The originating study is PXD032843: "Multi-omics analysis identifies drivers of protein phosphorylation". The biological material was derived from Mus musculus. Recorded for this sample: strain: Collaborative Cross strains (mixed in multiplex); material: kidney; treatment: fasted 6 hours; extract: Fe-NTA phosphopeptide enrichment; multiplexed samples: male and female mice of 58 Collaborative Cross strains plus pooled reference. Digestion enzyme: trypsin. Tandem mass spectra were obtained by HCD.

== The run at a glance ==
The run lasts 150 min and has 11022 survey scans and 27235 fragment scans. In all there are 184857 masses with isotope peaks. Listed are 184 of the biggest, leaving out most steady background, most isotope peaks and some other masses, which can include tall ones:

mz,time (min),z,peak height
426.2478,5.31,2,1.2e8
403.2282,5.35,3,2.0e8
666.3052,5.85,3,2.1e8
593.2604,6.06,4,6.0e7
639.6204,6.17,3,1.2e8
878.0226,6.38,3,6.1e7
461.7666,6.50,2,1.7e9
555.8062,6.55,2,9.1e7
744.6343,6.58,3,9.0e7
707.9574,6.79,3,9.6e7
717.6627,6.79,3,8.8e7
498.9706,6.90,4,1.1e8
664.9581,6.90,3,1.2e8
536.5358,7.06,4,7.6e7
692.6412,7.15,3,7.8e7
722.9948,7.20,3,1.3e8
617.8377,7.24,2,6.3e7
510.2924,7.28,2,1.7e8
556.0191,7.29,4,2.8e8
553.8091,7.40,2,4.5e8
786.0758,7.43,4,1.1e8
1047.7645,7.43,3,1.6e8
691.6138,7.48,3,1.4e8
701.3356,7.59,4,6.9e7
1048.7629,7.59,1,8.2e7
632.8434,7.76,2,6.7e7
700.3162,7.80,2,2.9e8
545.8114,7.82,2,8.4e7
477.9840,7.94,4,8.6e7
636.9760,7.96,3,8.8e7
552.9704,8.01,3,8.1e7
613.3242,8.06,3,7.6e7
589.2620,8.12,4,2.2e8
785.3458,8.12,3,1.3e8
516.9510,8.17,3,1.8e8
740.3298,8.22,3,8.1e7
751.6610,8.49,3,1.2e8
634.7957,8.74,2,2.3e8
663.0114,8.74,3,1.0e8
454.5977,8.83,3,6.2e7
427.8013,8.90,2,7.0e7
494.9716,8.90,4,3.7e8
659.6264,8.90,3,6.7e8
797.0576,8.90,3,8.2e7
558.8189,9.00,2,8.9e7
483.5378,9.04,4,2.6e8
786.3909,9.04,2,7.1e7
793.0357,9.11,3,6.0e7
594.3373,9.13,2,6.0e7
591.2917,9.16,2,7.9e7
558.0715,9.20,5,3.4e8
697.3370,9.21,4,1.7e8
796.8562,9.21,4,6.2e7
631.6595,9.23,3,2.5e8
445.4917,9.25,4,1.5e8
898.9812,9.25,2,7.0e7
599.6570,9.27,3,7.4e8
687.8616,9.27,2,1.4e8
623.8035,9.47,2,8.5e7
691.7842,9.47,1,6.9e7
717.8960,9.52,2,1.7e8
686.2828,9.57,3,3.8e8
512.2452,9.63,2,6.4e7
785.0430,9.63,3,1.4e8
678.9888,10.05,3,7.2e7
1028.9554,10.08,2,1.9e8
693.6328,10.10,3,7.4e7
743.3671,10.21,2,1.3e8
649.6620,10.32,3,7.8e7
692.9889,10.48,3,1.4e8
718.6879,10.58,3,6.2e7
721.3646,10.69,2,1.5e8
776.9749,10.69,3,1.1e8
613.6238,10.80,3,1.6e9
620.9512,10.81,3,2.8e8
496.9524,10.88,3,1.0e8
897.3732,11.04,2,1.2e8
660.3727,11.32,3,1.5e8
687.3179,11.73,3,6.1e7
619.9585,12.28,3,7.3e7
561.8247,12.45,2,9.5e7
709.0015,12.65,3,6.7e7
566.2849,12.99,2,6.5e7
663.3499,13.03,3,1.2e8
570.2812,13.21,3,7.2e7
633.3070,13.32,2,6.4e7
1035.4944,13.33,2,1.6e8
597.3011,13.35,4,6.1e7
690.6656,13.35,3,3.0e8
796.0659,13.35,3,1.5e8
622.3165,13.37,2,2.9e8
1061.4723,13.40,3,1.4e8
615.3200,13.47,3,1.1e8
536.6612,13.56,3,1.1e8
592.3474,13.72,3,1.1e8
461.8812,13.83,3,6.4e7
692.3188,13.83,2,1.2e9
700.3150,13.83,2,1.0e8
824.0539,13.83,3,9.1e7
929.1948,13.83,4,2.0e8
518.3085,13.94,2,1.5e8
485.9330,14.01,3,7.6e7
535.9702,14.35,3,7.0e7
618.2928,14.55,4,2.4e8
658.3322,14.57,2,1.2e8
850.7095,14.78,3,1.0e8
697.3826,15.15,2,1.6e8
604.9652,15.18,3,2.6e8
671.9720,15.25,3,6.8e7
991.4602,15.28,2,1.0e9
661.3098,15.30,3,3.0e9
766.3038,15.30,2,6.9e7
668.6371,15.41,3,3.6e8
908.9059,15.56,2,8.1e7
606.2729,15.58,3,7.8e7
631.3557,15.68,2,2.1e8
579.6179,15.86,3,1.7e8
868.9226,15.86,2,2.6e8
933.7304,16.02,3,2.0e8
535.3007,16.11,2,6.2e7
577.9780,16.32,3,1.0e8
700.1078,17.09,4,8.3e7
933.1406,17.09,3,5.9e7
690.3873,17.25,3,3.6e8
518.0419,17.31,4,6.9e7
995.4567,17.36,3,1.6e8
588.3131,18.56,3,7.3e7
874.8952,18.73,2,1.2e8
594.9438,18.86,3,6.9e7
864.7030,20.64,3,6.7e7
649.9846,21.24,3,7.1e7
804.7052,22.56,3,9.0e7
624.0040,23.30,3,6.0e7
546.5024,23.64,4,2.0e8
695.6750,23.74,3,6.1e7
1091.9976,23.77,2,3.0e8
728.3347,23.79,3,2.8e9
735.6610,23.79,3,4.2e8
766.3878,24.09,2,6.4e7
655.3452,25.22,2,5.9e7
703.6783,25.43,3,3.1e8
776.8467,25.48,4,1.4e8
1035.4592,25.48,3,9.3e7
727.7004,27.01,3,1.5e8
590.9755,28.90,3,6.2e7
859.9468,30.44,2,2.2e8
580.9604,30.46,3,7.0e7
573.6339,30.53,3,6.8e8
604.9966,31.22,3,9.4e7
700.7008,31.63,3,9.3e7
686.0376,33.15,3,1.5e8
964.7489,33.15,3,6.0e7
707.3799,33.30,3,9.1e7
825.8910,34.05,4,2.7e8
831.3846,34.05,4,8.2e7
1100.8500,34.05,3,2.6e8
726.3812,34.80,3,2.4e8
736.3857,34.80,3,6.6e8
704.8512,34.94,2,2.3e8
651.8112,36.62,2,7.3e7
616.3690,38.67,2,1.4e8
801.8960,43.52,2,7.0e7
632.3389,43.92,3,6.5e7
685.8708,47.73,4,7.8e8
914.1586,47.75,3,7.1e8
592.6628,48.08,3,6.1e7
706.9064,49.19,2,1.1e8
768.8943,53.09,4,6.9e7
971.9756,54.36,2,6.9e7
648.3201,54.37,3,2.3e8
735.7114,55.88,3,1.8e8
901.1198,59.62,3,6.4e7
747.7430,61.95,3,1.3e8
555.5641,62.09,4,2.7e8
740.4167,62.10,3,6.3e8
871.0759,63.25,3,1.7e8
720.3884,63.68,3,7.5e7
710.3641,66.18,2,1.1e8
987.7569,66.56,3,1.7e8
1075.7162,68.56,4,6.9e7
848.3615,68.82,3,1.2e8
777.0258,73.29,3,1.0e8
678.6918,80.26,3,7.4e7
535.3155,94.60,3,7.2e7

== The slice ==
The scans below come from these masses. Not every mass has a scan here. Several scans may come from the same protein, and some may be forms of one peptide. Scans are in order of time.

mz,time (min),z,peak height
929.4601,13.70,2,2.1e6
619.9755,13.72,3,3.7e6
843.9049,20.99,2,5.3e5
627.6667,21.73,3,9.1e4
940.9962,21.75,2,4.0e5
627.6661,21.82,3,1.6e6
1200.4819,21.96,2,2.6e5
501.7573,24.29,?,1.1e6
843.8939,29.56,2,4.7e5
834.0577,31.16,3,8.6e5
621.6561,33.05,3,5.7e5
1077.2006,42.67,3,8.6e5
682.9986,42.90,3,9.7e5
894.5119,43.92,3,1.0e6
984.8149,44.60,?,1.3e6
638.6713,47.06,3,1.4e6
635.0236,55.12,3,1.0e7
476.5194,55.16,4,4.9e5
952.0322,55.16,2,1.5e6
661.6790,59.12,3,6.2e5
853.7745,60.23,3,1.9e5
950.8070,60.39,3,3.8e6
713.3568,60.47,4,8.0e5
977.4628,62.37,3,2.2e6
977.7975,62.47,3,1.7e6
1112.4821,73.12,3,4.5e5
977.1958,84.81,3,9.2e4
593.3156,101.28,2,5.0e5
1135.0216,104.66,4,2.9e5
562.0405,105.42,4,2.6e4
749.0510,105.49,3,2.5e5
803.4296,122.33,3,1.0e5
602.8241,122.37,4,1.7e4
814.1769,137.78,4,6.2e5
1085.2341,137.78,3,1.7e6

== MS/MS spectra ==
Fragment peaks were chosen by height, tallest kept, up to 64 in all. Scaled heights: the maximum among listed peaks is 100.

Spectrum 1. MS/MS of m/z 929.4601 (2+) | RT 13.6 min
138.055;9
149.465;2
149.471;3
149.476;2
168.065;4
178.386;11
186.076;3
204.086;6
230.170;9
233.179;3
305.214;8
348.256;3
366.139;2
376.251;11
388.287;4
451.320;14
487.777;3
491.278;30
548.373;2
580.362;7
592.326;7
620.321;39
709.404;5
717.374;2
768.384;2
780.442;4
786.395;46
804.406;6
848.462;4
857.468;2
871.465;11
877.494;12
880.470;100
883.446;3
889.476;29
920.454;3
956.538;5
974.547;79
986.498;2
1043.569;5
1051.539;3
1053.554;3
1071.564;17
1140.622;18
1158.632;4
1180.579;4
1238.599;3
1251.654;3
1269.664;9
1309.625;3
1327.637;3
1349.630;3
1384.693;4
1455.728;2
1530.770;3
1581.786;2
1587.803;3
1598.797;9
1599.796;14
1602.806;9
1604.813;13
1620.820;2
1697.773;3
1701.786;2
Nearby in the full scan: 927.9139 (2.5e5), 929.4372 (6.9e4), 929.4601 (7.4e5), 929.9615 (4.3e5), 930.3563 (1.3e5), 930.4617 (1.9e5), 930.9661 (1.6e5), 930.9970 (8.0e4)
Putative peptide: (tmtpro)-ADEPS(ph)PPAEEK(tmtpro)
Estimated confidence: very strong, 99%
Source protein: General transcription factor 3C polypeptide 4 (Gtf3c4, Q8BMQ2)
What each peak is: 305.214 = tag ion, 348.256 = a1, 376.251 = b1, 451.320 = y1, 487.777 = y6(2+), 491.278 = b2, 580.362 = y2, 592.326 = a3, 620.321 = b3, 709.404 = y3, 717.374 = b4, 780.442 = y4, 786.395 = b5-98, 877.494 = y5, 880.470 = precursor-98(2+), 883.446 = b6-98, 920.454 = precursor-18(2+), 956.538 = y6-18, 974.547 = y6, 1043.569 = y7-98, 1051.539 = b8-98, 1140.622 = y8-98, 1180.579 = b9-98, 1238.599 = y8, 1269.664 = y9-98, 1309.625 = b10-98, 1349.630 = y9-18, 1384.693 = y10-98

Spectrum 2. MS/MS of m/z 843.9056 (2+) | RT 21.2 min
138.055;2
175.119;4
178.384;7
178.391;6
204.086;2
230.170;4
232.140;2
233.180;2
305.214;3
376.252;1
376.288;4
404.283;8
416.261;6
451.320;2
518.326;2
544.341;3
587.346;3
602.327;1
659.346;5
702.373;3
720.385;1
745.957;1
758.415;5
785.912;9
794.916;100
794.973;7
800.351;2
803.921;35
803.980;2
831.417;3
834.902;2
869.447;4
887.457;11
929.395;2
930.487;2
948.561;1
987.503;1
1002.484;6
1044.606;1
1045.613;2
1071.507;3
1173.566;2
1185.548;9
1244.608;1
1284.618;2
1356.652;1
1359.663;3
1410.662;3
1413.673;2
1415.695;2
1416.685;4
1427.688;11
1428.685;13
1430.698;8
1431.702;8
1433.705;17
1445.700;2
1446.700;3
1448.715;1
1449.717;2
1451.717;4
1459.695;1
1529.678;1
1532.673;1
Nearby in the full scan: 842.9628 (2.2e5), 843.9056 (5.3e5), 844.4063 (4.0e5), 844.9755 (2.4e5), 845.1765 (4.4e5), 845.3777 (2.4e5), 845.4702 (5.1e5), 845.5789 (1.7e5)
Putative peptide: (tmtpro)-VNS(ph)DEVGGEALGR
Estimated confidence: very strong, 99%
Source protein: Hemoglobin subunit beta-1 (Hbb-b1, P02088) (or a close relative)
What each peak is: 175.119 = y1, 232.140 = y2, 305.214 = tag ion, 376.288 = a1, 404.283 = b1, 416.261 = y4, 518.326 = b2, 587.346 = b3-98, 602.327 = y6, 659.346 = y7, 702.373 = b4-98, 758.415 = y8, 794.916 = precursor-98(2+), 800.351 = b4, 831.417 = b5-98, 834.902 = precursor-18(2+), 869.447 = y9-18, 887.457 = y9, 929.395 = b5, 930.487 = b6-98, 987.503 = b7-98, 1002.484 = y10, 1071.507 = y11-98, 1173.566 = b9-98, 1185.548 = y12-98, 1244.608 = b10-98

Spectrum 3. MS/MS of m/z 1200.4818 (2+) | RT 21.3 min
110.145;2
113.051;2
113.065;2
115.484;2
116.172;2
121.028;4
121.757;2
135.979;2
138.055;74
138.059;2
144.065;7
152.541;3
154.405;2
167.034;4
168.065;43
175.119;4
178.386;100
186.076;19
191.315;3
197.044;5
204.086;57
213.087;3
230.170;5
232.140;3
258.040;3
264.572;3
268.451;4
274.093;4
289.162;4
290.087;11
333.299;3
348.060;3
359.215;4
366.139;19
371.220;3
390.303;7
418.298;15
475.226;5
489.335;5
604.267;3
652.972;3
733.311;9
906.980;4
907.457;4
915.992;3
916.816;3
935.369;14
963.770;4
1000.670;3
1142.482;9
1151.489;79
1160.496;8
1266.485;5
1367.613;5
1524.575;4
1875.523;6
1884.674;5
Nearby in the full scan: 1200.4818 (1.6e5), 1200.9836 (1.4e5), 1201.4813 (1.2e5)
Putative peptide: (tmtpro)-IAC(cam)EEEFS(ph)DSDEEGEGGR
Estimated confidence: very strong, 99%
Source protein: Histone deacetylase 1 (Hdac1, O09106)
What each peak is: 175.119 = y1, 232.140 = y2, 289.162 = y3, 390.303 = a1, 418.298 = b1, 475.226 = y5, 489.335 = b2, 604.267 = y6, 733.311 = y7, 907.457 = b5, 935.369 = y9, 1151.489 = precursor-98(2+), 1266.485 = y12-98, 1367.613 = b9-98, 1524.575 = y14-98, 1884.674 = y17-98

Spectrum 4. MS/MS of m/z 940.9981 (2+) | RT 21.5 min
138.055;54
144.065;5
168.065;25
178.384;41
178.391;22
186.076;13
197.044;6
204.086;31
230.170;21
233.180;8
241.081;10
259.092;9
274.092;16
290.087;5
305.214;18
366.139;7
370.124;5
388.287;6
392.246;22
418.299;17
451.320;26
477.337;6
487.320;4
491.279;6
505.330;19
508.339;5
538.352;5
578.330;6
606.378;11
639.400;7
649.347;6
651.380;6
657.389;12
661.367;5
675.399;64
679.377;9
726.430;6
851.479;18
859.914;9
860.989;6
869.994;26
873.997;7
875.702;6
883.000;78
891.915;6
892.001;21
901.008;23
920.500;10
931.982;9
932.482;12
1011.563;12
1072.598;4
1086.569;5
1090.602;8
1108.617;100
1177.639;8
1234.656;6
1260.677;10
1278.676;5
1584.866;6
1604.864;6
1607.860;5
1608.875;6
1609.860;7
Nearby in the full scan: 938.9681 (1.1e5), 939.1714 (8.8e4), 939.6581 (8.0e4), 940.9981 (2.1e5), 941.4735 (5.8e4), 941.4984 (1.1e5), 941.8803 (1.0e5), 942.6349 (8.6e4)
Putative peptide: (tmtpro)-SITS(ph)PPSTSSTK(tmtpro)
Estimated confidence: very strong, 99%
Source protein: Nuclear factor 1 X-type (Nfix, P70257)
What each peak is: 305.214 = tag ion, 392.246 = b1, 451.320 = y1, 477.337 = a2, 487.320 = b2-18, 505.330 = b2, 606.378 = b3, 639.400 = y3, 675.399 = b4-98, 726.430 = y4, 892.001 = precursor-98(2+), 931.982 = precursor-18(2+), 932.482 = precursor-17(2+), 1011.563 = y7, 1090.602 = y8-18, 1108.617 = y8, 1177.639 = y9-98, 1278.676 = y10-98

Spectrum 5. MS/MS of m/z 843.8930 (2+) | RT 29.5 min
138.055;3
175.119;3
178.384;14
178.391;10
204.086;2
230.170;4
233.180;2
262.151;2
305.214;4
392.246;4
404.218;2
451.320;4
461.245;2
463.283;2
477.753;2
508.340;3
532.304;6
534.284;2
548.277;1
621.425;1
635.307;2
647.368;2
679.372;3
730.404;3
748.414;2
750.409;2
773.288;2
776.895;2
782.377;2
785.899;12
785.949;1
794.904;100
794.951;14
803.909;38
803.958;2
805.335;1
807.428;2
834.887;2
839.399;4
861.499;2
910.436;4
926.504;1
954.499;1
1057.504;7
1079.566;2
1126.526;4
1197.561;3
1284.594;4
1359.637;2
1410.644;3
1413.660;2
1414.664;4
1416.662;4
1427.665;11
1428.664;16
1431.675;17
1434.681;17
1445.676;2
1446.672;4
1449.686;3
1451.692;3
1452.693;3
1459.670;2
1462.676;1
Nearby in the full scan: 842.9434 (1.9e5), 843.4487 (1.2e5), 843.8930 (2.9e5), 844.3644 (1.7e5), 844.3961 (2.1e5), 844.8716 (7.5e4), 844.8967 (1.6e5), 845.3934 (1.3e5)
Putative peptide: (tmtpro)-SAS(ph)FAGFSSAQSR
Estimated confidence: very strong, 99%
Source protein: RIPOR family member 3 (Ripor3, A1L3T7)
What each peak is: 175.119 = y1, 262.151 = y2, 305.214 = tag ion, 392.246 = b1, 461.245 = y4, 463.283 = b2, 532.304 = b3-98, 548.277 = y5, 635.307 = y6, 679.372 = b4-98, 750.409 = b5-98, 782.377 = y7, 794.904 = precursor-98(2+), 807.428 = b6-98, 834.887 = precursor-18(2+), 839.399 = y8, 910.436 = y9, 954.499 = b7-98, 1057.504 = y10, 1126.526 = y11-98, 1197.561 = y12-98

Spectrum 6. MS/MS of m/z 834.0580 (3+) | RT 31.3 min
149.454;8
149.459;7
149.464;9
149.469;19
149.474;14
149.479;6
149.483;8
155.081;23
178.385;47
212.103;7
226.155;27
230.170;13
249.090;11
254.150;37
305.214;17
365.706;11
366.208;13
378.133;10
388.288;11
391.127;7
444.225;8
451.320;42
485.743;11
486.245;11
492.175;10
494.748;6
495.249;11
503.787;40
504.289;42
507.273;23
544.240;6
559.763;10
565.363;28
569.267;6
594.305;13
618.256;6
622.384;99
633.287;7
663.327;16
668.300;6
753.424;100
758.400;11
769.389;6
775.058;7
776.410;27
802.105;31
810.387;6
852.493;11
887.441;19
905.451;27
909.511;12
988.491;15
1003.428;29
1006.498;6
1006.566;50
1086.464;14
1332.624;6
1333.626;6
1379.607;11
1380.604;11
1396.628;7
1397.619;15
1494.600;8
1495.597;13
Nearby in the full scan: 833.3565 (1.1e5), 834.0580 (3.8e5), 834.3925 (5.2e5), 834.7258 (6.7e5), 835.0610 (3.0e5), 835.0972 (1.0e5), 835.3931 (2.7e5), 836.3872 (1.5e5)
Putative peptide: (tmtpro)-SDSS(ph)LETM(ox)ENPGVMGNK(tmtpro)
Estimated confidence: strong, 95%
Source protein: Phosphatidylinositide phosphatase SAC2 (Inpp5f, Q8CDA1)
What each peak is: 155.081 = internal PG, 212.103 = internal NP, 249.090 = internal TM(ox), 254.150 = internal PGV, 305.214 = tag ion, 378.133 = internal ETM(ox), 391.127 = internal M(ox)EN, 451.320 = y1, 492.175 = internal TM(ox)EN, 503.787 = y7(2+), 504.289 = y7(2+)+i, 507.273 = b2, 565.363 = y2, 594.305 = b3, 622.384 = y3, 663.327 = b4-98, 753.424 = y4, 776.410 = b5-98, 852.493 = y5, 905.451 = b6-98, 909.511 = y6, 1003.428 = b6, 1006.498 = b7-98, 1006.566 = y7, 1086.464 = b7-18, 1396.628 = b10-98, 1494.600 = b10, 1495.597 = b10+i

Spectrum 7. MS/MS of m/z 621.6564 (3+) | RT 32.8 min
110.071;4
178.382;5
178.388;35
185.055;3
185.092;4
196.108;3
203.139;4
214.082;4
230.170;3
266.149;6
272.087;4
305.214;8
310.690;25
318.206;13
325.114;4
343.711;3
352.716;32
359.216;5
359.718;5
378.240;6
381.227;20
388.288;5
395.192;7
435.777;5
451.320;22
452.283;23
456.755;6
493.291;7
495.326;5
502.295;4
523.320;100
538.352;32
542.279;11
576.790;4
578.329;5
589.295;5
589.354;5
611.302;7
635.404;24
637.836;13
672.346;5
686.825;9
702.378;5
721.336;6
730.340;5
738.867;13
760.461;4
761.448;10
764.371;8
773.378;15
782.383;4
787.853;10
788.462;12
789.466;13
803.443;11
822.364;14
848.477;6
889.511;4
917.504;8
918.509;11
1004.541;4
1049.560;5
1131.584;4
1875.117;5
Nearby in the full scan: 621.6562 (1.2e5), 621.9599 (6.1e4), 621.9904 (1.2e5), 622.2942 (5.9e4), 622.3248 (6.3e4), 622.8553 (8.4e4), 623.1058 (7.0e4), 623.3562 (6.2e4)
Putative peptide: (tmtpro)-FAPPAESGS(ph)PSK(tmtpro)
Estimated confidence: very strong, 99%
Source protein: Ras association (RalGDS/AF-6) and pleckstrin homology domains 1 (Raph1, F2Z3U3)
What each peak is: 185.092 = internal PS, 266.149 = internal APP, 305.214 = tag ion, 318.206 = y3(2+), 352.716 = y4-98(2+), 381.227 = y5-98(2+), 395.192 = internal PPAE, 451.320 = y1, 452.283 = b1, 495.326 = a2, 523.320 = b2, 538.352 = y2, 635.404 = y3, 760.461 = a5, 761.448 = y5-98, 788.462 = b5, 848.477 = y6-98, 889.511 = a6, 917.504 = b6, 1004.541 = b7

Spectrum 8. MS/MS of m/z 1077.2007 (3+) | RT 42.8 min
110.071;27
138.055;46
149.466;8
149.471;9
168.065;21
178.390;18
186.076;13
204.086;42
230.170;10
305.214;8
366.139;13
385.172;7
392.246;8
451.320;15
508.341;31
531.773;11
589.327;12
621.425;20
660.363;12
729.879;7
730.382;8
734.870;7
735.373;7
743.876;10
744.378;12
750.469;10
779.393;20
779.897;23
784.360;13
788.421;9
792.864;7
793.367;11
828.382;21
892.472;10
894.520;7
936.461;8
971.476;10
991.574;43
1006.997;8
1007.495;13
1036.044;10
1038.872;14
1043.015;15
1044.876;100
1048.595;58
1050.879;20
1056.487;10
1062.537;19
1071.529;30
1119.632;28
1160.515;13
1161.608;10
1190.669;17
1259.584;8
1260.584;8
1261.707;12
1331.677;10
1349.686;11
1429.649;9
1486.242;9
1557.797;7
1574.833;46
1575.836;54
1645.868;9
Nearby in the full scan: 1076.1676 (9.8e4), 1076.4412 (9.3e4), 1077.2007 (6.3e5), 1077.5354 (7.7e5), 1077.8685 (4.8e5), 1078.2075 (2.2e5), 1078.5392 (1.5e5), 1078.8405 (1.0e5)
Putative peptide: (tmtpro)-SQS(ph)ASSIDVSTHAPSEAAAGPGSELGK(tmtpro)
Estimated confidence: weak, 50%
Could also be: (tmtpro)-SQSAS(ph)SIDVSTHAPSEAAAGPGSELGK(tmtpro), very weak, 25%; (tmtpro)-SQSASS(ph)IDVSTHAPSEAAAGPGSELGK(tmtpro), very weak, 10%; (tmtpro)-S(ph)QSASSIDVSTHAPSEAAAGPGSELGK(tmtpro), very weak, 10%
These differ only in where the modification sits.
Source protein: Phosphatidylinositide phosphatase SAC2 (Inpp5f, Q8CDA1)
What each peak is (first sequence): 110.071 = imm H, 305.214 = tag ion, 385.172 = internal APSE, 392.246 = b1, 451.320 = y1, 508.341 = y2, 589.327 = b3-98, 621.425 = y3, 660.363 = b4-98, 730.382 = y13-18(2+), 743.876 = b12-98(2+), 744.378 = b12-98(2+)+i, 750.469 = y4, 779.393 = b13-98(2+), 779.897 = b13-98(2+)+i, 792.864 = b12(2+), 793.367 = b12(2+)+i, 828.382 = b13(2+), 894.520 = y6, 971.476 = b17-98(2+), 991.574 = y7, 1006.997 = b18-98(2+), 1007.495 = b18-98(2+)+i, 1048.595 = y8, 1062.537 = b8-98, 1071.529 = precursor-17(3+), 1119.632 = y9, 1160.515 = b8, 1161.608 = b9-98, 1190.669 = y10, 1259.584 = b9, 1260.584 = b9+i, 1261.707 = y11, 1349.686 = b11-98, 1429.649 = b11-18, 1574.833 = y14, 1575.836 = y14+i, 1645.868 = y15

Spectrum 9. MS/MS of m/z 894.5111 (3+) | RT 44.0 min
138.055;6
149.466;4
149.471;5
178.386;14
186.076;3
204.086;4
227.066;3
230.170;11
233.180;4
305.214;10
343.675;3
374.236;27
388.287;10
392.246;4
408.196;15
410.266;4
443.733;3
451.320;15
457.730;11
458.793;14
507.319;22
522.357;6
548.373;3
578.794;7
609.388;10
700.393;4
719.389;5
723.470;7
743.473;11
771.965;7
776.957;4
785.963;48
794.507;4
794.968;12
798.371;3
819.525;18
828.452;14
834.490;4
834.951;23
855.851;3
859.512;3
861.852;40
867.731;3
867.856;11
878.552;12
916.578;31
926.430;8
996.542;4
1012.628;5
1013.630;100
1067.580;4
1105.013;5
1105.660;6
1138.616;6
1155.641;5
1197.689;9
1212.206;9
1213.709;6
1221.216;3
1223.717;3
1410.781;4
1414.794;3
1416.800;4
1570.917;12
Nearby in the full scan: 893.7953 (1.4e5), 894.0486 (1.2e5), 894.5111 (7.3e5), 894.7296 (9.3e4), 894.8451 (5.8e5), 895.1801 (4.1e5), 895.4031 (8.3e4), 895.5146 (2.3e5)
Putative peptide: (tmtpro)-S(ph)PTGAQPAAAK(tmtpro)PPPLSAK(tmtpro)
Estimated confidence: strong, 90%
Could also be: (tmtpro)-SPT(ph)GAQPAAAK(tmtpro)PPPLSAK(tmtpro), very weak, 5%
These differ only in where the modification sits.
Source protein: Interferon regulatory factor 2-binding protein 2 (Irf2bp2, E9Q1P8)
What each peak is (first sequence): 305.214 = tag ion, 410.266 = y5(2+), 451.320 = y1, 458.793 = y6(2+), 507.319 = y7(2+), 522.357 = y2, 609.388 = y3, 700.393 = b5-98, 723.470 = y8(2+), 743.473 = internal PAAAK(tmtpro), 785.963 = b11-98(2+), 794.507 = y10(2+), 798.371 = b5, 819.525 = y5, 828.452 = b6-98, 834.490 = b12-98(2+), 834.951 = b11(2+), 861.852 = precursor-98(3+), 878.552 = y12(2+), 916.578 = y6, 926.430 = b6, 996.542 = b8-98, 1013.630 = y7, 1067.580 = b9-98, 1105.660 = y17(2+), 1138.616 = b10-98, 1570.917 = b11-98

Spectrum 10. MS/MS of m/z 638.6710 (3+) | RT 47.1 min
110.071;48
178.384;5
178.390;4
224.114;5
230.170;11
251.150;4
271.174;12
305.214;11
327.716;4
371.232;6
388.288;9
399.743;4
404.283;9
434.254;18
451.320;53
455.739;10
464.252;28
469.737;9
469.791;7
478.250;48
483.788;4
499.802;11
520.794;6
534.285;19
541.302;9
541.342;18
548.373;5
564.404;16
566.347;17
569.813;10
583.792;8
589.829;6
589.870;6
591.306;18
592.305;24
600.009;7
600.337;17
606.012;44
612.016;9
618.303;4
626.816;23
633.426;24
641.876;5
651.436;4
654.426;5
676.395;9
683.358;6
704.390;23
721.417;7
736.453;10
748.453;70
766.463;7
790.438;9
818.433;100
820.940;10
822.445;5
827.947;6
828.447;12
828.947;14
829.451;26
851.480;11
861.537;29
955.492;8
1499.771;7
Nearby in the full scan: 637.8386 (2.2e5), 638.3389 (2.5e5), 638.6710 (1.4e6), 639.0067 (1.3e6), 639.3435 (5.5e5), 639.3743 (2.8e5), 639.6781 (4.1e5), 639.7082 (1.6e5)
Putative peptide: (tmtpro)-NDGLNHLDS(ph)LK(tmtpro)
Estimated confidence: very strong, 99%
Source protein: Hemoglobin subunit beta-1 (Hbb-b1, P02088) (or a close relative)
What each peak is: 110.071 = imm H, 251.150 = internal HL, 305.214 = tag ion, 451.320 = y1, 469.737 = b6-17(2+), 478.250 = b6(2+), 499.802 = y6-98(2+), 534.285 = b2, 564.404 = y2, 583.792 = b8-17(2+), 591.306 = b3, 592.305 = b8(2+), 606.012 = precursor-98(3+), 626.816 = b9-98(2+), 633.426 = y3-98, 641.876 = y9-98(2+), 676.395 = a4, 683.358 = b10-98(2+), 704.390 = b4, 748.453 = y4-98, 790.438 = a5, 818.433 = b5, 861.537 = y5-98, 955.492 = b6

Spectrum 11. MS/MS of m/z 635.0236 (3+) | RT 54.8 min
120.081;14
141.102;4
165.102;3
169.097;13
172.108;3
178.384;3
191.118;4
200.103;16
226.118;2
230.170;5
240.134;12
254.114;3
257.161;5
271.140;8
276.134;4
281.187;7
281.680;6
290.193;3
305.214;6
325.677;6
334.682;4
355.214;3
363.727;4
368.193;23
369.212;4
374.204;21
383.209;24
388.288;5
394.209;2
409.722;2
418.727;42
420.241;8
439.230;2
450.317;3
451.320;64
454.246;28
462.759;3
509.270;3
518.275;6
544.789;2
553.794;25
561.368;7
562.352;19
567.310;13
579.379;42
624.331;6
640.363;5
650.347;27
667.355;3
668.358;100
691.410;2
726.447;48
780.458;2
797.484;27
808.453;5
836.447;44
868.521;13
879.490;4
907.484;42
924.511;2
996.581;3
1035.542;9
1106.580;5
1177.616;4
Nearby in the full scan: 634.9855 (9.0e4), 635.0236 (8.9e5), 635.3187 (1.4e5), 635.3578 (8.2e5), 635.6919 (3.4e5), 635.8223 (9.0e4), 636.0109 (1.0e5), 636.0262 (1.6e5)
Putative peptide: (tmtpro)-DFTPAAQAAFQK(tmtpro)
Estimated confidence: very strong, 99%
Source protein: Hemoglobin subunit beta-1 (Hbb-b1, P02088) (or a close relative)
What each peak is: 120.081 = imm F, 141.102 = internal PA-28, 169.097 = internal PA, 172.108 = internal AQ-28, 200.103 = internal AQ, 240.134 = internal PAA, 271.140 = internal AAQ, 276.134 = internal FQ, 281.680 = y2-17(2+), 290.193 = y2(2+), 305.214 = tag ion, 355.214 = y3-17(2+), 363.727 = y3(2+), 368.193 = internal PAAQ, 420.241 = b1, 439.230 = internal PAAQA, 451.320 = y1, 561.368 = y2-18, 562.352 = y2-17, 567.310 = b2, 579.379 = y2, 640.363 = a3, 650.347 = b3-18, 668.358 = b3, 726.447 = y3, 780.458 = y4-17, 797.484 = y4, 808.453 = a5, 836.447 = b5, 868.521 = y5, 879.490 = a6, 907.484 = b6, 996.581 = y6, 1035.542 = b7, 1106.580 = b8, 1177.616 = b9

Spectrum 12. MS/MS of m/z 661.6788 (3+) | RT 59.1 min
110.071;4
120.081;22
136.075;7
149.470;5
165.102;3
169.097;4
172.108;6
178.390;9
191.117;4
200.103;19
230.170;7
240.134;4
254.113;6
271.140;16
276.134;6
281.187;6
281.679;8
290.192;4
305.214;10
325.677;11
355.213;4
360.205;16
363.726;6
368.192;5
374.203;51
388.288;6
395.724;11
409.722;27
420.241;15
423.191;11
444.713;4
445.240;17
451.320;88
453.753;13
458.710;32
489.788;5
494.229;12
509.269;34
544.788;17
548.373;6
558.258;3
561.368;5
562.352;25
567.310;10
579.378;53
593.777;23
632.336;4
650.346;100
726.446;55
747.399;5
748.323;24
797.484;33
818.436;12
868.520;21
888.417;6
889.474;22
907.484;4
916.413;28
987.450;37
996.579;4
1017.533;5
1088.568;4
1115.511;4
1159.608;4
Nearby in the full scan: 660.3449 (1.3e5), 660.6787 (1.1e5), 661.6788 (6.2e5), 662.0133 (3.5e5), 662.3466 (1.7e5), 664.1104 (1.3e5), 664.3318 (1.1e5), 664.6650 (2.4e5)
Against scan 11, this peptide measures about 79.97 Da heavier. The peaks in common include scan 11's y1, y2, y2(2+), y3, y3(2+), y4, y5 and y6. Shifted by that mass: that scan's b3 to 748.323, b5 to 916.413, b6 to 987.450, b7 to 1115.511.
Putative peptide: (tmtpro)-DFT(ph)PAAQAAFQK(tmtpro)
Estimated confidence: very strong, 99%
Source protein: Hemoglobin subunit beta-1 (Hbb-b1, P02088) (or a close relative)
What each peak is: 120.081 = imm F, 169.097 = internal PA, 172.108 = internal AQ-28, 200.103 = internal AQ, 240.134 = internal PAA, 271.140 = internal AAQ, 276.134 = internal FQ, 281.679 = y2-17(2+), 290.192 = y2(2+), 305.214 = tag ion, 355.213 = y3-17(2+), 363.726 = y3(2+), 368.192 = internal PAAQ, 420.241 = b1, 451.320 = y1, 561.368 = y2-18, 562.352 = y2-17, 567.310 = b2, 579.378 = y2, 650.346 = b3-98, 726.446 = y3, 747.399 = b4-98, 748.323 = b3, 797.484 = y4, 818.436 = b5-98, 868.520 = y5, 888.417 = a5, 889.474 = b6-98, 916.413 = b5, 987.450 = b6, 996.579 = y6, 1017.533 = b7-98, 1088.568 = b8-98, 1115.511 = b7, 1159.608 = b9-98

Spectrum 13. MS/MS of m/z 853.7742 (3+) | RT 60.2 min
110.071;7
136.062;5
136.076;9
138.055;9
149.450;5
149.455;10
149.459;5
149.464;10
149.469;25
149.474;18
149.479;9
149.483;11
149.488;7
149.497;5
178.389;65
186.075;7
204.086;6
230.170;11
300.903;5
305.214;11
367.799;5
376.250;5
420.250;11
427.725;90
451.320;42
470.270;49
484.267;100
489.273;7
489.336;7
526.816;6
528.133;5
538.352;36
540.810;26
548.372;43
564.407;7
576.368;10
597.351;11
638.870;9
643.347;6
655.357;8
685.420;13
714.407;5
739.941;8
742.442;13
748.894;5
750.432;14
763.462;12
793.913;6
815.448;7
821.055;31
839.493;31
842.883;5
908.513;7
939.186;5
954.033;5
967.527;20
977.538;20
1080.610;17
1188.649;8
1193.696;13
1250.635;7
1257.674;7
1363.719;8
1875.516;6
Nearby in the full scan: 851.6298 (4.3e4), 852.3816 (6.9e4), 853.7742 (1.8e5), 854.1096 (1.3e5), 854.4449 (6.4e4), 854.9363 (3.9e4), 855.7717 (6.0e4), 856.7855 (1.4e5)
Putative peptide: (tmtpro)-HGSGPNIILTGDSS(ph)PGFSK(tmtpro)
Estimated confidence: moderate, 70%
Could also be: (tmtpro)-HGSGPNIILT(ph)GDSSPGFSK(tmtpro), very weak, 20%; (tmtpro)-HGSGPNIILTGDS(ph)SPGFSK(tmtpro), very weak, 10%
These differ only in where the modification sits.
Source protein: CREB-regulated transcription coactivator 2 (Crtc2, Q3U182)
What each peak is (first sequence): 110.071 = imm H, 305.214 = tag ion, 420.250 = y5(2+), 427.725 = b6(2+), 451.320 = y1, 484.267 = b7(2+), 538.352 = y2, 540.810 = b8(2+), 597.351 = b9(2+), 638.870 = b10-18(2+), 643.347 = b4, 685.420 = y3, 742.442 = y4, 839.493 = y5, 908.513 = y6-98, 967.527 = b7, 1080.610 = b8, 1193.696 = b9

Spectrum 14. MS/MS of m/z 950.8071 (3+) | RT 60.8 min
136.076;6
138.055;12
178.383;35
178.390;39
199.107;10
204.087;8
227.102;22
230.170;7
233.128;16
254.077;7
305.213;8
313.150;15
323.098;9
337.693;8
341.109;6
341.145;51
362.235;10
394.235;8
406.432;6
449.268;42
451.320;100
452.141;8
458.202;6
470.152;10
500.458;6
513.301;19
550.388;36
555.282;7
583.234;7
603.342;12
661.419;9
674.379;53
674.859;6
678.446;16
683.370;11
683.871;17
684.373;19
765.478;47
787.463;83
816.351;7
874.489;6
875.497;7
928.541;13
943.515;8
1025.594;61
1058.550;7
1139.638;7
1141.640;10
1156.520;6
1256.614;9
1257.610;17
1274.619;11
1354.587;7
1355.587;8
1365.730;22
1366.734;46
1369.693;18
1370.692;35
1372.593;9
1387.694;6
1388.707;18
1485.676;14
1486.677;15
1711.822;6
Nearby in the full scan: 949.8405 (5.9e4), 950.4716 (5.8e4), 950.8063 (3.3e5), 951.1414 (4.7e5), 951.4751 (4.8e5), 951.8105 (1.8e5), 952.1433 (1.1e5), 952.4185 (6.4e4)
Putative peptide: (tmtpro)-GSPGALSS(ph)DSELPENPYSQVK(tmtpro)
Estimated confidence: strong, 85%
Could also be: (tmtpro)-GSPGALS(ph)SDSELPENPYSQVK(tmtpro), very weak, 10%
These differ only in where the modification sits.
Source protein: Cingulin (Cgn, P59242)
What each peak is (first sequence): 136.076 = imm Y, 199.107 = internal PE-28, 227.102 = internal PE, 305.213 = tag ion, 313.150 = internal SPGA, 341.145 = internal PEN, 362.235 = b1, 449.268 = b2, 451.320 = y1, 513.301 = y6(2+), 550.388 = y2, 603.342 = b4, 661.419 = y3-17, 674.379 = b5, 674.859 = y9-17(2+), 678.446 = y3, 683.370 = y9(2+), 683.871 = y9(2+)+i, 684.373 = y9(2+)+2i, 765.478 = y4, 787.463 = b6, 874.489 = b7, 875.497 = b7+i, 928.541 = y5, 943.515 = b8-98, 1025.594 = y6, 1058.550 = b9-98, 1139.638 = y7, 1156.520 = b9, 1274.619 = b11-98, 1354.587 = b11-18, 1355.587 = b11-18+i, 1365.730 = y9, 1372.593 = b11, 1387.694 = b12-98, 1485.676 = b12, 1486.677 = b12+i

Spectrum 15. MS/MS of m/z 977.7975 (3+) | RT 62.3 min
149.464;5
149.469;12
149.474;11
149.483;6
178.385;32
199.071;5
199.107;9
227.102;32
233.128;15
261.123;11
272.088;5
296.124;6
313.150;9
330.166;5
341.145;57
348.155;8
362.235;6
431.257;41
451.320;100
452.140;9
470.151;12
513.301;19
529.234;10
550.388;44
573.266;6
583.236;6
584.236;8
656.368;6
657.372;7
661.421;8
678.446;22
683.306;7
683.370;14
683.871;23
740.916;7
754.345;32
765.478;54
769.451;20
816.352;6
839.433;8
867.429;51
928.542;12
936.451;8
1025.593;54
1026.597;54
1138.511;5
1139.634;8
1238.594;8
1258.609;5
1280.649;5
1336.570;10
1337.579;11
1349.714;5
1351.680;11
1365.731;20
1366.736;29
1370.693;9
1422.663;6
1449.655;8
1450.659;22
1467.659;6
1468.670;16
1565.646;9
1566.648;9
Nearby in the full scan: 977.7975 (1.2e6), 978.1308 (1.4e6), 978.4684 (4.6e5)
Putative peptide: (tmtpro)-GS(ph)PGALS(ph)SDSELPENPYSQVK(tmtpro) at M+1
Estimated confidence: weak, 50%
Could also be: (tmtpro)-GS(ph)PGALSS(ph)DSELPENPYSQVK(tmtpro) at M+1, very weak, 35%; (tmtpro)-GS(ph)PGALSSDS(ph)ELPENPYSQVK(tmtpro) at M+1, very weak, 10%
These differ only in where the modification sits.
Source protein: Cingulin (Cgn, P59242)
What each peak is (first sequence): 199.107 = internal PE-28, 227.102 = internal PE, 233.128 = internal PY-28, 261.123 = internal PY, 330.166 = internal SEL, 341.145 = internal PEN, 348.155 = internal PYS, 362.235 = b1, 431.257 = b2-98, 451.320 = y1, 513.301 = y6(2+), 529.234 = b2, 550.388 = y2, 656.368 = b5-98, 657.372 = b5-98+i, 661.421 = y3-17, 678.446 = y3, 683.306 = b4, 683.370 = y9(2+), 683.871 = y9(2+)+i, 754.345 = b5, 765.478 = y4, 769.451 = b6-98, 839.433 = y12-17(2+), 867.429 = b6, 928.542 = y5, 936.451 = b7-98, 1025.593 = y6, 1026.597 = y6+i, 1138.511 = b9-98, 1139.634 = y7, 1365.731 = y9, 1366.736 = y9+i, 1467.659 = b12-98, 1468.670 = b12-98+i, 1565.646 = b12, 1566.648 = b12+i

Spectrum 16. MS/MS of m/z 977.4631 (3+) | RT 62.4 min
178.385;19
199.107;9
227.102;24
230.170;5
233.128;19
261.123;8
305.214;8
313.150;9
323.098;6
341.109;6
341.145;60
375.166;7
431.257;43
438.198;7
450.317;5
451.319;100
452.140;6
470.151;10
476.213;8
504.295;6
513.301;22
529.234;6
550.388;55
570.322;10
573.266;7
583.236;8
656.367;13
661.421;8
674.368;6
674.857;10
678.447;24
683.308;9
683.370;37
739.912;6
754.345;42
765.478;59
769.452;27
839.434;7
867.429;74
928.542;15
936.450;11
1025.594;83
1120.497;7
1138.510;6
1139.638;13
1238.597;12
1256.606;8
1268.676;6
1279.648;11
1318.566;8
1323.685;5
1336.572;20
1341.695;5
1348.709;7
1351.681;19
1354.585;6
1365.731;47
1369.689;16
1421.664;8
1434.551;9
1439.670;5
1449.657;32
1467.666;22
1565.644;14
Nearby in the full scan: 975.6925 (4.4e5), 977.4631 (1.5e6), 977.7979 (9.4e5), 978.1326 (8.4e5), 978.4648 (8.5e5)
Relative to scan 14, the neutral mass is about 79.97 Da heavier. Recurring here: that scan's y3, y4, y5, y6, y6(2+), y7, y9 and y9(2+). Moved by the same mass: scan 14's b2 to 529.234, b4 to 683.308, b5 to 754.345, b6 to 867.429, b12 to 1565.644.
Putative peptide: (tmtpro)-GS(ph)PGALS(ph)SDSELPENPYSQVK(tmtpro)
Estimated confidence: weak, 55%
Could also be: (tmtpro)-GS(ph)PGALSS(ph)DSELPENPYSQVK(tmtpro), very weak, 35%; (tmtpro)-GS(ph)PGALSSDS(ph)ELPENPYSQVK(tmtpro), very weak, 5%
These differ only in where the modification sits.
Source protein: Cingulin (Cgn, P59242)
What each peak is (first sequence): 199.107 = internal PE-28, 227.102 = internal PE, 233.128 = internal PY-28, 261.123 = internal PY, 305.214 = tag ion, 341.145 = internal PEN, 375.166 = internal NPY, 431.257 = b2-98, 438.198 = internal PENP, 451.319 = y1, 476.213 = internal PYSQ, 504.295 = y6-18(2+), 513.301 = y6(2+), 529.234 = b2, 550.388 = y2, 570.322 = y7(2+), 656.367 = b5-98, 661.421 = y3-17, 674.368 = y9-18(2+), 674.857 = y9-17(2+), 678.447 = y3, 683.308 = b4, 683.370 = y9(2+), 739.912 = y10(2+), 754.345 = b5, 765.478 = y4, 769.452 = b6-98, 839.434 = y12-17(2+), 867.429 = b6, 928.542 = y5, 936.450 = b7-98, 1025.594 = y6, 1138.510 = b9-98, 1139.638 = y7, 1268.676 = y8, 1348.709 = y9-17, 1354.585 = b11-98, 1365.731 = y9, 1434.551 = b11-18, 1467.666 = b12-98, 1565.644 = b12

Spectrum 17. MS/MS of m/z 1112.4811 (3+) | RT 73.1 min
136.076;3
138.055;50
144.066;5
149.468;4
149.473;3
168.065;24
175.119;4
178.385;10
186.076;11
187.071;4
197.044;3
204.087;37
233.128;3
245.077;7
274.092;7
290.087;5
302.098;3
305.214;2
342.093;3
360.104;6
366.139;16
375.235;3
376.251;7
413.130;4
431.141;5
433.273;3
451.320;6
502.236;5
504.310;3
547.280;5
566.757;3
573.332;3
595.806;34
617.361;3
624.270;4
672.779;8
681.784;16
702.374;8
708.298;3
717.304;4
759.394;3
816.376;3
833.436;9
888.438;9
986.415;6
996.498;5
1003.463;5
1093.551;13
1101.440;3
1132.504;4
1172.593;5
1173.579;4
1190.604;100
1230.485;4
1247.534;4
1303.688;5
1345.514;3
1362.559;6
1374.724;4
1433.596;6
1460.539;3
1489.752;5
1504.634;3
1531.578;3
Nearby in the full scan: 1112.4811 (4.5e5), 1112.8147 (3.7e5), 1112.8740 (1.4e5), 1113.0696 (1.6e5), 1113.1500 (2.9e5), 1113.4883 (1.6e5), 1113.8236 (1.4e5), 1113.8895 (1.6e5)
Putative peptide: (tmtpro)-AGAS(ph)EGEDEDDAADEDALPPYSELELSR
Estimated confidence: very strong, 99%
Source protein: Immunoglobulin-like domain-containing receptor 2 (Ildr2, B5TVM2)
What each peak is: 136.076 = imm Y, 175.119 = y1, 187.071 = internal EG, 245.077 = internal ED, 302.098 = internal GED, 305.214 = tag ion, 342.093 = internal DED-18, 360.104 = internal DED, 375.235 = y3, 376.251 = b1, 431.141 = internal EGED, 433.273 = b2, 504.310 = b3, 547.280 = y9(2+), 573.332 = b4-98, 595.806 = y10(2+), 617.361 = y5, 702.374 = b5-98, 759.394 = b6-98, 833.436 = y7, 888.438 = b7-98, 986.415 = b7, 996.498 = y8, 1003.463 = b8-98, 1093.551 = y9, 1101.440 = b8, 1132.504 = b9-98, 1172.593 = y10-18, 1173.579 = y10-17, 1190.604 = y10, 1230.485 = b9, 1247.534 = b10-98, 1303.688 = y11, 1345.514 = b10, 1362.559 = b11-98, 1374.724 = y12, 1433.596 = b12-98, 1460.539 = b11, 1489.752 = y13, 1504.634 = b13-98, 1531.578 = b12

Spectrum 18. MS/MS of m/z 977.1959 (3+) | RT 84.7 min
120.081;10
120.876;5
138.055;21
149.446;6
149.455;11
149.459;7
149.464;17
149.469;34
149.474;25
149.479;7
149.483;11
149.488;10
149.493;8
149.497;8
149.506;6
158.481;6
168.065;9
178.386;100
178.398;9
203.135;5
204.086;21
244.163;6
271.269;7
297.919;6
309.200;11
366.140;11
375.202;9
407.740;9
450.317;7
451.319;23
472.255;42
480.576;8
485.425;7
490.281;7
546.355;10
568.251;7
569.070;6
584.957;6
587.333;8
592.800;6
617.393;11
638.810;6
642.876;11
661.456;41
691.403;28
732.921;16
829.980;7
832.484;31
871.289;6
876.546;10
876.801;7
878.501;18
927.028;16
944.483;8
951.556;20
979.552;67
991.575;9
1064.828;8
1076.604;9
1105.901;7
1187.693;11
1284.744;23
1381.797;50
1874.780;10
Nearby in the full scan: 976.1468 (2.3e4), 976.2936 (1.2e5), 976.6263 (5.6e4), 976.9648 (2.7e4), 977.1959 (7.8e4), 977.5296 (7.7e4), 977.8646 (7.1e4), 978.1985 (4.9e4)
Putative peptide: (tmtpro)-QIASQFPPPPT(ph)PPPVDSQPLK(tmtpro)
Estimated confidence: very strong, 98%
Source protein: Ras association (RalGDS/AF-6) and pleckstrin homology domains 1 (Raph1, F2Z3U3)
What each peak is: 120.081 = imm F, 451.319 = y1, 546.355 = b2, 617.393 = b3, 642.876 = y9(2+), 661.456 = y3, 691.403 = y10(2+), 732.921 = y11-98(2+), 829.980 = y13-98(2+), 832.484 = b5, 876.546 = y5, 878.501 = y14-98(2+), 927.028 = y15-98(2+), 951.556 = a6, 979.552 = b6, 991.575 = y6, 1076.604 = b7, 1187.693 = y8, 1284.744 = y9, 1381.797 = y10

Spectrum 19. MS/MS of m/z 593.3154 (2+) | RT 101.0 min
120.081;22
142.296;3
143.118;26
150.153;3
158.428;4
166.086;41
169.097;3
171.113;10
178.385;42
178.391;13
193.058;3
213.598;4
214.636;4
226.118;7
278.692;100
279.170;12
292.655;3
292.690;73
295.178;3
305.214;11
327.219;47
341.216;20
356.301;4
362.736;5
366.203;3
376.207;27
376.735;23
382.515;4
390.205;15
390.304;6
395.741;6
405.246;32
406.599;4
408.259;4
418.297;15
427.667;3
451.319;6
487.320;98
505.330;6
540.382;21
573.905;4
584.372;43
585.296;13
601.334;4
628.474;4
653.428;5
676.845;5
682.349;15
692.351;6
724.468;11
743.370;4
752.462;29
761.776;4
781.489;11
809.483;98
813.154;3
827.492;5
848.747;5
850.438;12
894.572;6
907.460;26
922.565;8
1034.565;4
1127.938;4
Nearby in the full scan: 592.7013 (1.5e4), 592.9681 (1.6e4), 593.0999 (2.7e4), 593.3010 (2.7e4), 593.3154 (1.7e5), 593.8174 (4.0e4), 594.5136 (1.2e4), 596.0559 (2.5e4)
Putative peptide: (tmtpro)-LS(ph)PPAGLF
Estimated confidence: very strong, 99%
Source protein: Signal transducer and activator of transcription 5A (Stat5a, P42230)
What each peak is: 120.081 = imm F, 143.118 = internal GL-28, 166.086 = y1, 169.097 = internal PA, 171.113 = internal GL, 226.118 = internal PAG, 279.170 = y2, 305.214 = tag ion, 390.304 = a1, 418.297 = b1, 487.320 = b2-98, 584.372 = b3-98, 585.296 = b2, 601.334 = y6, 682.349 = b3, 752.462 = b5-98, 809.483 = b6-98, 850.438 = b5, 907.460 = b6, 922.565 = b7-98

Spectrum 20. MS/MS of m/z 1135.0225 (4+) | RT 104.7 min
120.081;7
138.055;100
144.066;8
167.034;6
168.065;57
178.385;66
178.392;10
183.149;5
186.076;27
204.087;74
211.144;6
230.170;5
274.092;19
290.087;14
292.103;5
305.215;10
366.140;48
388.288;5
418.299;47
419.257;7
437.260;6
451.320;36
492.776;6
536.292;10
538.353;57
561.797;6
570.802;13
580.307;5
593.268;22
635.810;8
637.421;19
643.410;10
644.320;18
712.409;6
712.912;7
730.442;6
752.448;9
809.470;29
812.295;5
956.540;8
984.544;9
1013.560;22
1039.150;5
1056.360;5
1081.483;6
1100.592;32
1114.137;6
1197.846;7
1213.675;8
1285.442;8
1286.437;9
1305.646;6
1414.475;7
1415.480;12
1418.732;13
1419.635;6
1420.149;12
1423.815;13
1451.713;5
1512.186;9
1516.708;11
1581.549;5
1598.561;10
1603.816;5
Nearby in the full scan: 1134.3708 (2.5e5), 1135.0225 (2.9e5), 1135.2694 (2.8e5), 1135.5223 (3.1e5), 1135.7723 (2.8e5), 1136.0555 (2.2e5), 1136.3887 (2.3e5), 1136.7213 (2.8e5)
Putative peptide: (tmtpro)-LPQSGS(ph)QSSM(ox)IPSPPEDDEEEDNDEPLLSGFGDVSK(tmtpro)
Estimated confidence: moderate, 70%
Could also be: (tmtpro)-LPQS(ph)GSQSSM(ox)IPSPPEDDEEEDNDEPLLSGFGDVSK(tmtpro), very weak, 15%; (tmtpro)-LPQSGSQS(ph)SM(ox)IPSPPEDDEEEDNDEPLLSGFGDVSK(tmtpro), very weak, 5%
These differ only in where the modification sits.
Source protein: Rab GTPase-activating protein 1 (Rabgap1, A2AWA9)
What each peak is (first sequence): 120.081 = imm F, 305.215 = tag ion, 418.299 = b1, 451.320 = y1, 538.353 = y2, 637.421 = y3, 643.410 = b3, 712.409 = y11(2+), 712.912 = y11(2+)+i, 730.442 = b4, 752.448 = y4, 809.470 = y5, 956.540 = y6, 984.544 = b7-98, 1013.560 = y7, 1100.592 = y8, 1213.675 = y9, 1305.646 = b10-98, 1418.732 = b11-98, 1423.815 = y11, 1516.708 = b11

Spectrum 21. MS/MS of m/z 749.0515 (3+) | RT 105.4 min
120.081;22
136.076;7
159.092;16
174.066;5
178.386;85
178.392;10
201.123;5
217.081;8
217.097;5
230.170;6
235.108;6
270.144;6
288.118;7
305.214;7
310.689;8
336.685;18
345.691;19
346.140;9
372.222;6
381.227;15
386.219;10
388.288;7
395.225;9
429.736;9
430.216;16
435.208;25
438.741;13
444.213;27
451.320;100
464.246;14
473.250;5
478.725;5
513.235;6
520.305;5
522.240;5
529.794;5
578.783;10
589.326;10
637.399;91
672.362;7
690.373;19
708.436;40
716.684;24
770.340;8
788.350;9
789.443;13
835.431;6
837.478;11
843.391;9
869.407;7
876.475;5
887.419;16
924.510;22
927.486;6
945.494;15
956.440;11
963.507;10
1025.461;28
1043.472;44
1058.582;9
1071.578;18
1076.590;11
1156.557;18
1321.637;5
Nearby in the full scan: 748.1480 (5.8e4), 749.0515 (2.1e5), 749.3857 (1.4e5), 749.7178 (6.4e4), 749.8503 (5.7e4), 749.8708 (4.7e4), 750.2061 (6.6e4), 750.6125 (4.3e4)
Putative peptide: (tmtpro)-SQS(ph)TVSSIFSEAWK(tmtpro)
Estimated confidence: strong, 90%
Could also be: (tmtpro)-S(ph)QSTVSSIFSEAWK(tmtpro), very weak, 10%
These differ only in where the modification sits.
Source protein: Ras association (RalGDS/AF-6) and pleckstrin homology domains 1 (Raph1, F2Z3U3)
What each peak is (first sequence): 120.081 = imm F, 159.092 = imm W, 201.123 = internal TV, 217.081 = internal SE, 217.097 = internal FS-18, 235.108 = internal FS, 288.118 = internal SEA, 305.214 = tag ion, 310.689 = y2-17(2+), 451.320 = y1, 520.305 = b2, 589.326 = b3-98, 637.399 = y2, 690.373 = b4-98, 708.436 = y3, 770.340 = b4-18, 788.350 = b4, 789.443 = b5-98, 837.478 = y4, 869.407 = b5-18, 876.475 = b6-98, 887.419 = b5, 924.510 = y5, 956.440 = b6-18, 963.507 = b7-98, 1043.472 = b7-18, 1071.578 = y6, 1076.590 = b8-98, 1156.557 = b8-18, 1321.637 = b9

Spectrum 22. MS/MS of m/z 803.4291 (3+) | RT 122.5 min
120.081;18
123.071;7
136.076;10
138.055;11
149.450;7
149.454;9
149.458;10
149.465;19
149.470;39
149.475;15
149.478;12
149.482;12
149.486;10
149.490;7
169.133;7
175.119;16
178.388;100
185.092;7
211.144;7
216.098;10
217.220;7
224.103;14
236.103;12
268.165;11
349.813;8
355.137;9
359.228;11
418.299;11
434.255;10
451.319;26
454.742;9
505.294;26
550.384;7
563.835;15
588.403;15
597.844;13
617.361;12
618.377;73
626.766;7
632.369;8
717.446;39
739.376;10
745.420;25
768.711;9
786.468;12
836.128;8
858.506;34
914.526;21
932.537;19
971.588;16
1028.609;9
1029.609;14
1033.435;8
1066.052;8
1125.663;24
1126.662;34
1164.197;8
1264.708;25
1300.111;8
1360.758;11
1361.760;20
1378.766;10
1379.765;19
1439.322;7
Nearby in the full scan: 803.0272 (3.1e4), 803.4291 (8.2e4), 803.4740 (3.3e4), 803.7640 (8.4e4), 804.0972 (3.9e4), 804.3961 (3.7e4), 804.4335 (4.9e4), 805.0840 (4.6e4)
Putative peptide: (tmtpro)-EALVSQPSS(ph)PGLLQSLLER
Estimated confidence: strong, 90%
Could also be: (tmtpro)-EALVSQPS(ph)SPGLLQSLLER, very weak, 5%
These differ only in where the modification sits.
Source protein: Lysine-specific demethylase 5C (Kdm5c, P41230)
What each peak is (first sequence): 175.119 = y1, 268.165 = internal PGL, 434.255 = b1, 505.294 = b2, 597.844 = y11-98(2+), 617.361 = y5, 618.377 = b3, 717.446 = b4, 745.420 = y6, 786.468 = b5-18, 858.506 = y7, 914.526 = b6-18, 932.537 = b6, 971.588 = y8, 1028.609 = y9, 1125.663 = y10, 1378.766 = y13-98

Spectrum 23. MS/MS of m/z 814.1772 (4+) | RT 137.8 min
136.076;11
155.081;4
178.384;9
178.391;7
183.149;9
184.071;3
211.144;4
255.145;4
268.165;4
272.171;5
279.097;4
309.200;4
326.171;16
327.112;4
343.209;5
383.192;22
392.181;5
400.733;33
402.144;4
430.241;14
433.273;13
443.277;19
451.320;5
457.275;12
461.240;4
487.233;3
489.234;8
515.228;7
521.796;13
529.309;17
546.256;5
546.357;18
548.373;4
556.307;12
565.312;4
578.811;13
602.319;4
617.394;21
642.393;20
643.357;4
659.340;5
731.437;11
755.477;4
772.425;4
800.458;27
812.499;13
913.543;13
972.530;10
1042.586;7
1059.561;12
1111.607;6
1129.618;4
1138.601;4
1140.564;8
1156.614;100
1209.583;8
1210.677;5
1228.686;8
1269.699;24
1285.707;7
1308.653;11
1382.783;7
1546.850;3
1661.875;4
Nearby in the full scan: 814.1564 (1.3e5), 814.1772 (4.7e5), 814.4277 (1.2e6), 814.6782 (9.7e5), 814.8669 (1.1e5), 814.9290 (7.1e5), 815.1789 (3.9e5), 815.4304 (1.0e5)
Putative peptide: (tmtpro)-QLANS(ph)LESVGPIDYILPSC(cam)GIIVSAPR
Estimated confidence: very strong, 99%
Source protein: Phosphatidylinositide phosphatase SAC2 (Inpp5f, Q8CDA1)
What each peak is: 136.076 = imm Y, 155.081 = internal GP, 183.149 = internal PI-28, 211.144 = internal PI, 255.145 = y2-17, 268.165 = internal GPI, 272.171 = y2, 279.097 = internal DY, 326.171 = internal PID, 343.209 = y3, 383.192 = internal GPID, 392.181 = internal IDY, 402.144 = internal PSC(cam)G, 430.241 = y4, 433.273 = b1, 489.234 = internal PIDY, 515.228 = internal PSC(cam)GI, 529.309 = y5, 546.357 = b2, 578.811 = y11(2+), 602.319 = internal PIDYI, 617.394 = b3, 642.393 = y6, 731.437 = b4, 755.477 = y7, 800.458 = b5-98, 812.499 = y8, 913.543 = b6-98, 972.530 = y9, 1042.586 = b7-98, 1059.561 = y10, 1129.618 = b8-98, 1138.601 = y11-18, 1140.564 = b7, 1156.614 = y11, 1209.583 = b8-18, 1228.686 = b9-98, 1269.699 = y12, 1285.707 = b10-98, 1308.653 = b9-18, 1382.783 = y13

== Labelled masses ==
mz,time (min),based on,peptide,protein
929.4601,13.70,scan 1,(tmtpro)-ADEPS(ph)PPAEEK(tmtpro),Gtf3c4
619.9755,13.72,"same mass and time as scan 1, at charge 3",(tmtpro)-ADEPS(ph)PPAEEK(tmtpro),Gtf3c4
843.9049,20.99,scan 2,(tmtpro)-VNS(ph)DEVGGEALGR,Hbb-b1 (or a close relative)
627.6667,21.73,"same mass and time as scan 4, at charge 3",(tmtpro)-SITS(ph)PPSTSSTK(tmtpro),Nfix
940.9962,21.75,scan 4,(tmtpro)-SITS(ph)PPSTSSTK(tmtpro),Nfix
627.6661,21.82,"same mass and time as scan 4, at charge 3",(tmtpro)-SITS(ph)PPSTSSTK(tmtpro),Nfix
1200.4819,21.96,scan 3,(tmtpro)-IAC(cam)EEEFS(ph)DSDEEGEGGR,Hdac1
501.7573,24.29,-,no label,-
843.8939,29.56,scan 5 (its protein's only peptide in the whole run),(tmtpro)-SAS(ph)FAGFSSAQSR,Ripor3 (rests on one peptide)
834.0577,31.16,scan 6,(tmtpro)-SDSS(ph)LETM(ox)ENPGVMGNK(tmtpro),Inpp5f
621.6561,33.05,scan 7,(tmtpro)-FAPPAESGS(ph)PSK(tmtpro),Raph1
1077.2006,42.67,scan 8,(tmtpro)-SQS(ph)ASSIDVSTHAPSEAAAGPGSELGK(tmtpro) (site uncertain),Inpp5f
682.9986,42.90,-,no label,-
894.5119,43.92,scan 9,(tmtpro)-S(ph)PTGAQPAAAK(tmtpro)PPPLSAK(tmtpro) (site uncertain),Irf2bp2
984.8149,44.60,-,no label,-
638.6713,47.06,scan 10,(tmtpro)-NDGLNHLDS(ph)LK(tmtpro),Hbb-b1 (or a close relative)
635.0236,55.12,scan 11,(tmtpro)-DFTPAAQAAFQK(tmtpro),Hbb-b1 (or a close relative)
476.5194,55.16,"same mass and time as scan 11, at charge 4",(tmtpro)-DFTPAAQAAFQK(tmtpro),Hbb-b1 (or a close relative)
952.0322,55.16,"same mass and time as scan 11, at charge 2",(tmtpro)-DFTPAAQAAFQK(tmtpro),Hbb-b1 (or a close relative)
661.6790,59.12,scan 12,(tmtpro)-DFT(ph)PAAQAAFQK(tmtpro),Hbb-b1 (or a close relative)
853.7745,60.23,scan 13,(tmtpro)-HGSGPNIILTGDSS(ph)PGFSK(tmtpro) (site uncertain),Crtc2
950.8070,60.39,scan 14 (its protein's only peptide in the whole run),(tmtpro)-GSPGALSS(ph)DSELPENPYSQVK(tmtpro) (site uncertain),Cgn (rests on one peptide)
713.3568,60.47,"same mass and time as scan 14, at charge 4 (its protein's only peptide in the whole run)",(tmtpro)-GSPGALSS(ph)DSELPENPYSQVK(tmtpro) (site uncertain),Cgn (rests on one peptide)
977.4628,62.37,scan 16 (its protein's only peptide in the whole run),(tmtpro)-GS(ph)PGALS(ph)SDSELPENPYSQVK(tmtpro) (site uncertain),Cgn (rests on one peptide)
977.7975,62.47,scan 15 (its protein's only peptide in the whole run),(tmtpro)-GS(ph)PGALS(ph)SDSELPENPYSQVK(tmtpro) at M+1 (site uncertain),Cgn (rests on one peptide)
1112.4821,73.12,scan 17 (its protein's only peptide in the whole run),(tmtpro)-AGAS(ph)EGEDEDDAADEDALPPYSELELSR,Ildr2 (rests on one peptide)
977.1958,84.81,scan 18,(tmtpro)-QIASQFPPPPT(ph)PPPVDSQPLK(tmtpro),Raph1
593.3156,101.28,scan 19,(tmtpro)-LS(ph)PPAGLF,Stat5a
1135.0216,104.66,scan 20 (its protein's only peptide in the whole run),(tmtpro)-LPQSGS(ph)QSSM(ox)IPSPPEDDEEEDNDEPLLSGFGDVSK(tmtpro) (site uncertain),Rabgap1 (rests on one peptide)
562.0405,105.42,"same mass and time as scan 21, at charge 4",(tmtpro)-SQS(ph)TVSSIFSEAWK(tmtpro) (site uncertain),Raph1
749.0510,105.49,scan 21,(tmtpro)-SQS(ph)TVSSIFSEAWK(tmtpro) (site uncertain),Raph1
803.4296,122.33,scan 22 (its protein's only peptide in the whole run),(tmtpro)-EALVSQPSS(ph)PGLLQSLLER (site uncertain),Kdm5c (rests on one peptide)
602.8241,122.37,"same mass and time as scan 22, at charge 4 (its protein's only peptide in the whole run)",(tmtpro)-EALVSQPSS(ph)PGLLQSLLER (site uncertain),Kdm5c (rests on one peptide)
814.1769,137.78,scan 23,(tmtpro)-QLANS(ph)LESVGPIDYILPSC(cam)GIIVSAPR,Inpp5f
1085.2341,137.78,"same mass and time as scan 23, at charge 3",(tmtpro)-QLANS(ph)LESVGPIDYILPSC(cam)GIIVSAPR,Inpp5f

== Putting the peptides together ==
- Scans 2, 10, 11 and 12: 3 peptides of Hemoglobin subunit beta-1 (Hbb-b1, P02088). These scans cover residues 19-31, 73-83 and 122-133 of its 147 residues. 1 of the peptides could also come from a close relative.
- Scans 6, 8 and 23: 3 peptides of Phosphatidylinositide phosphatase SAC2 (Inpp5f, Q8CDA1). These scans cover residues 827-843, 875-901 and 906-932 of its 1132 residues.
- Scans 7, 18 and 21: 3 peptides of Ras association (RalGDS/AF-6) and pleckstrin homology domains 1 (Raph1, F2Z3U3). These scans cover residues 570-583, 869-889 and 1019-1030 of its 1266 residues.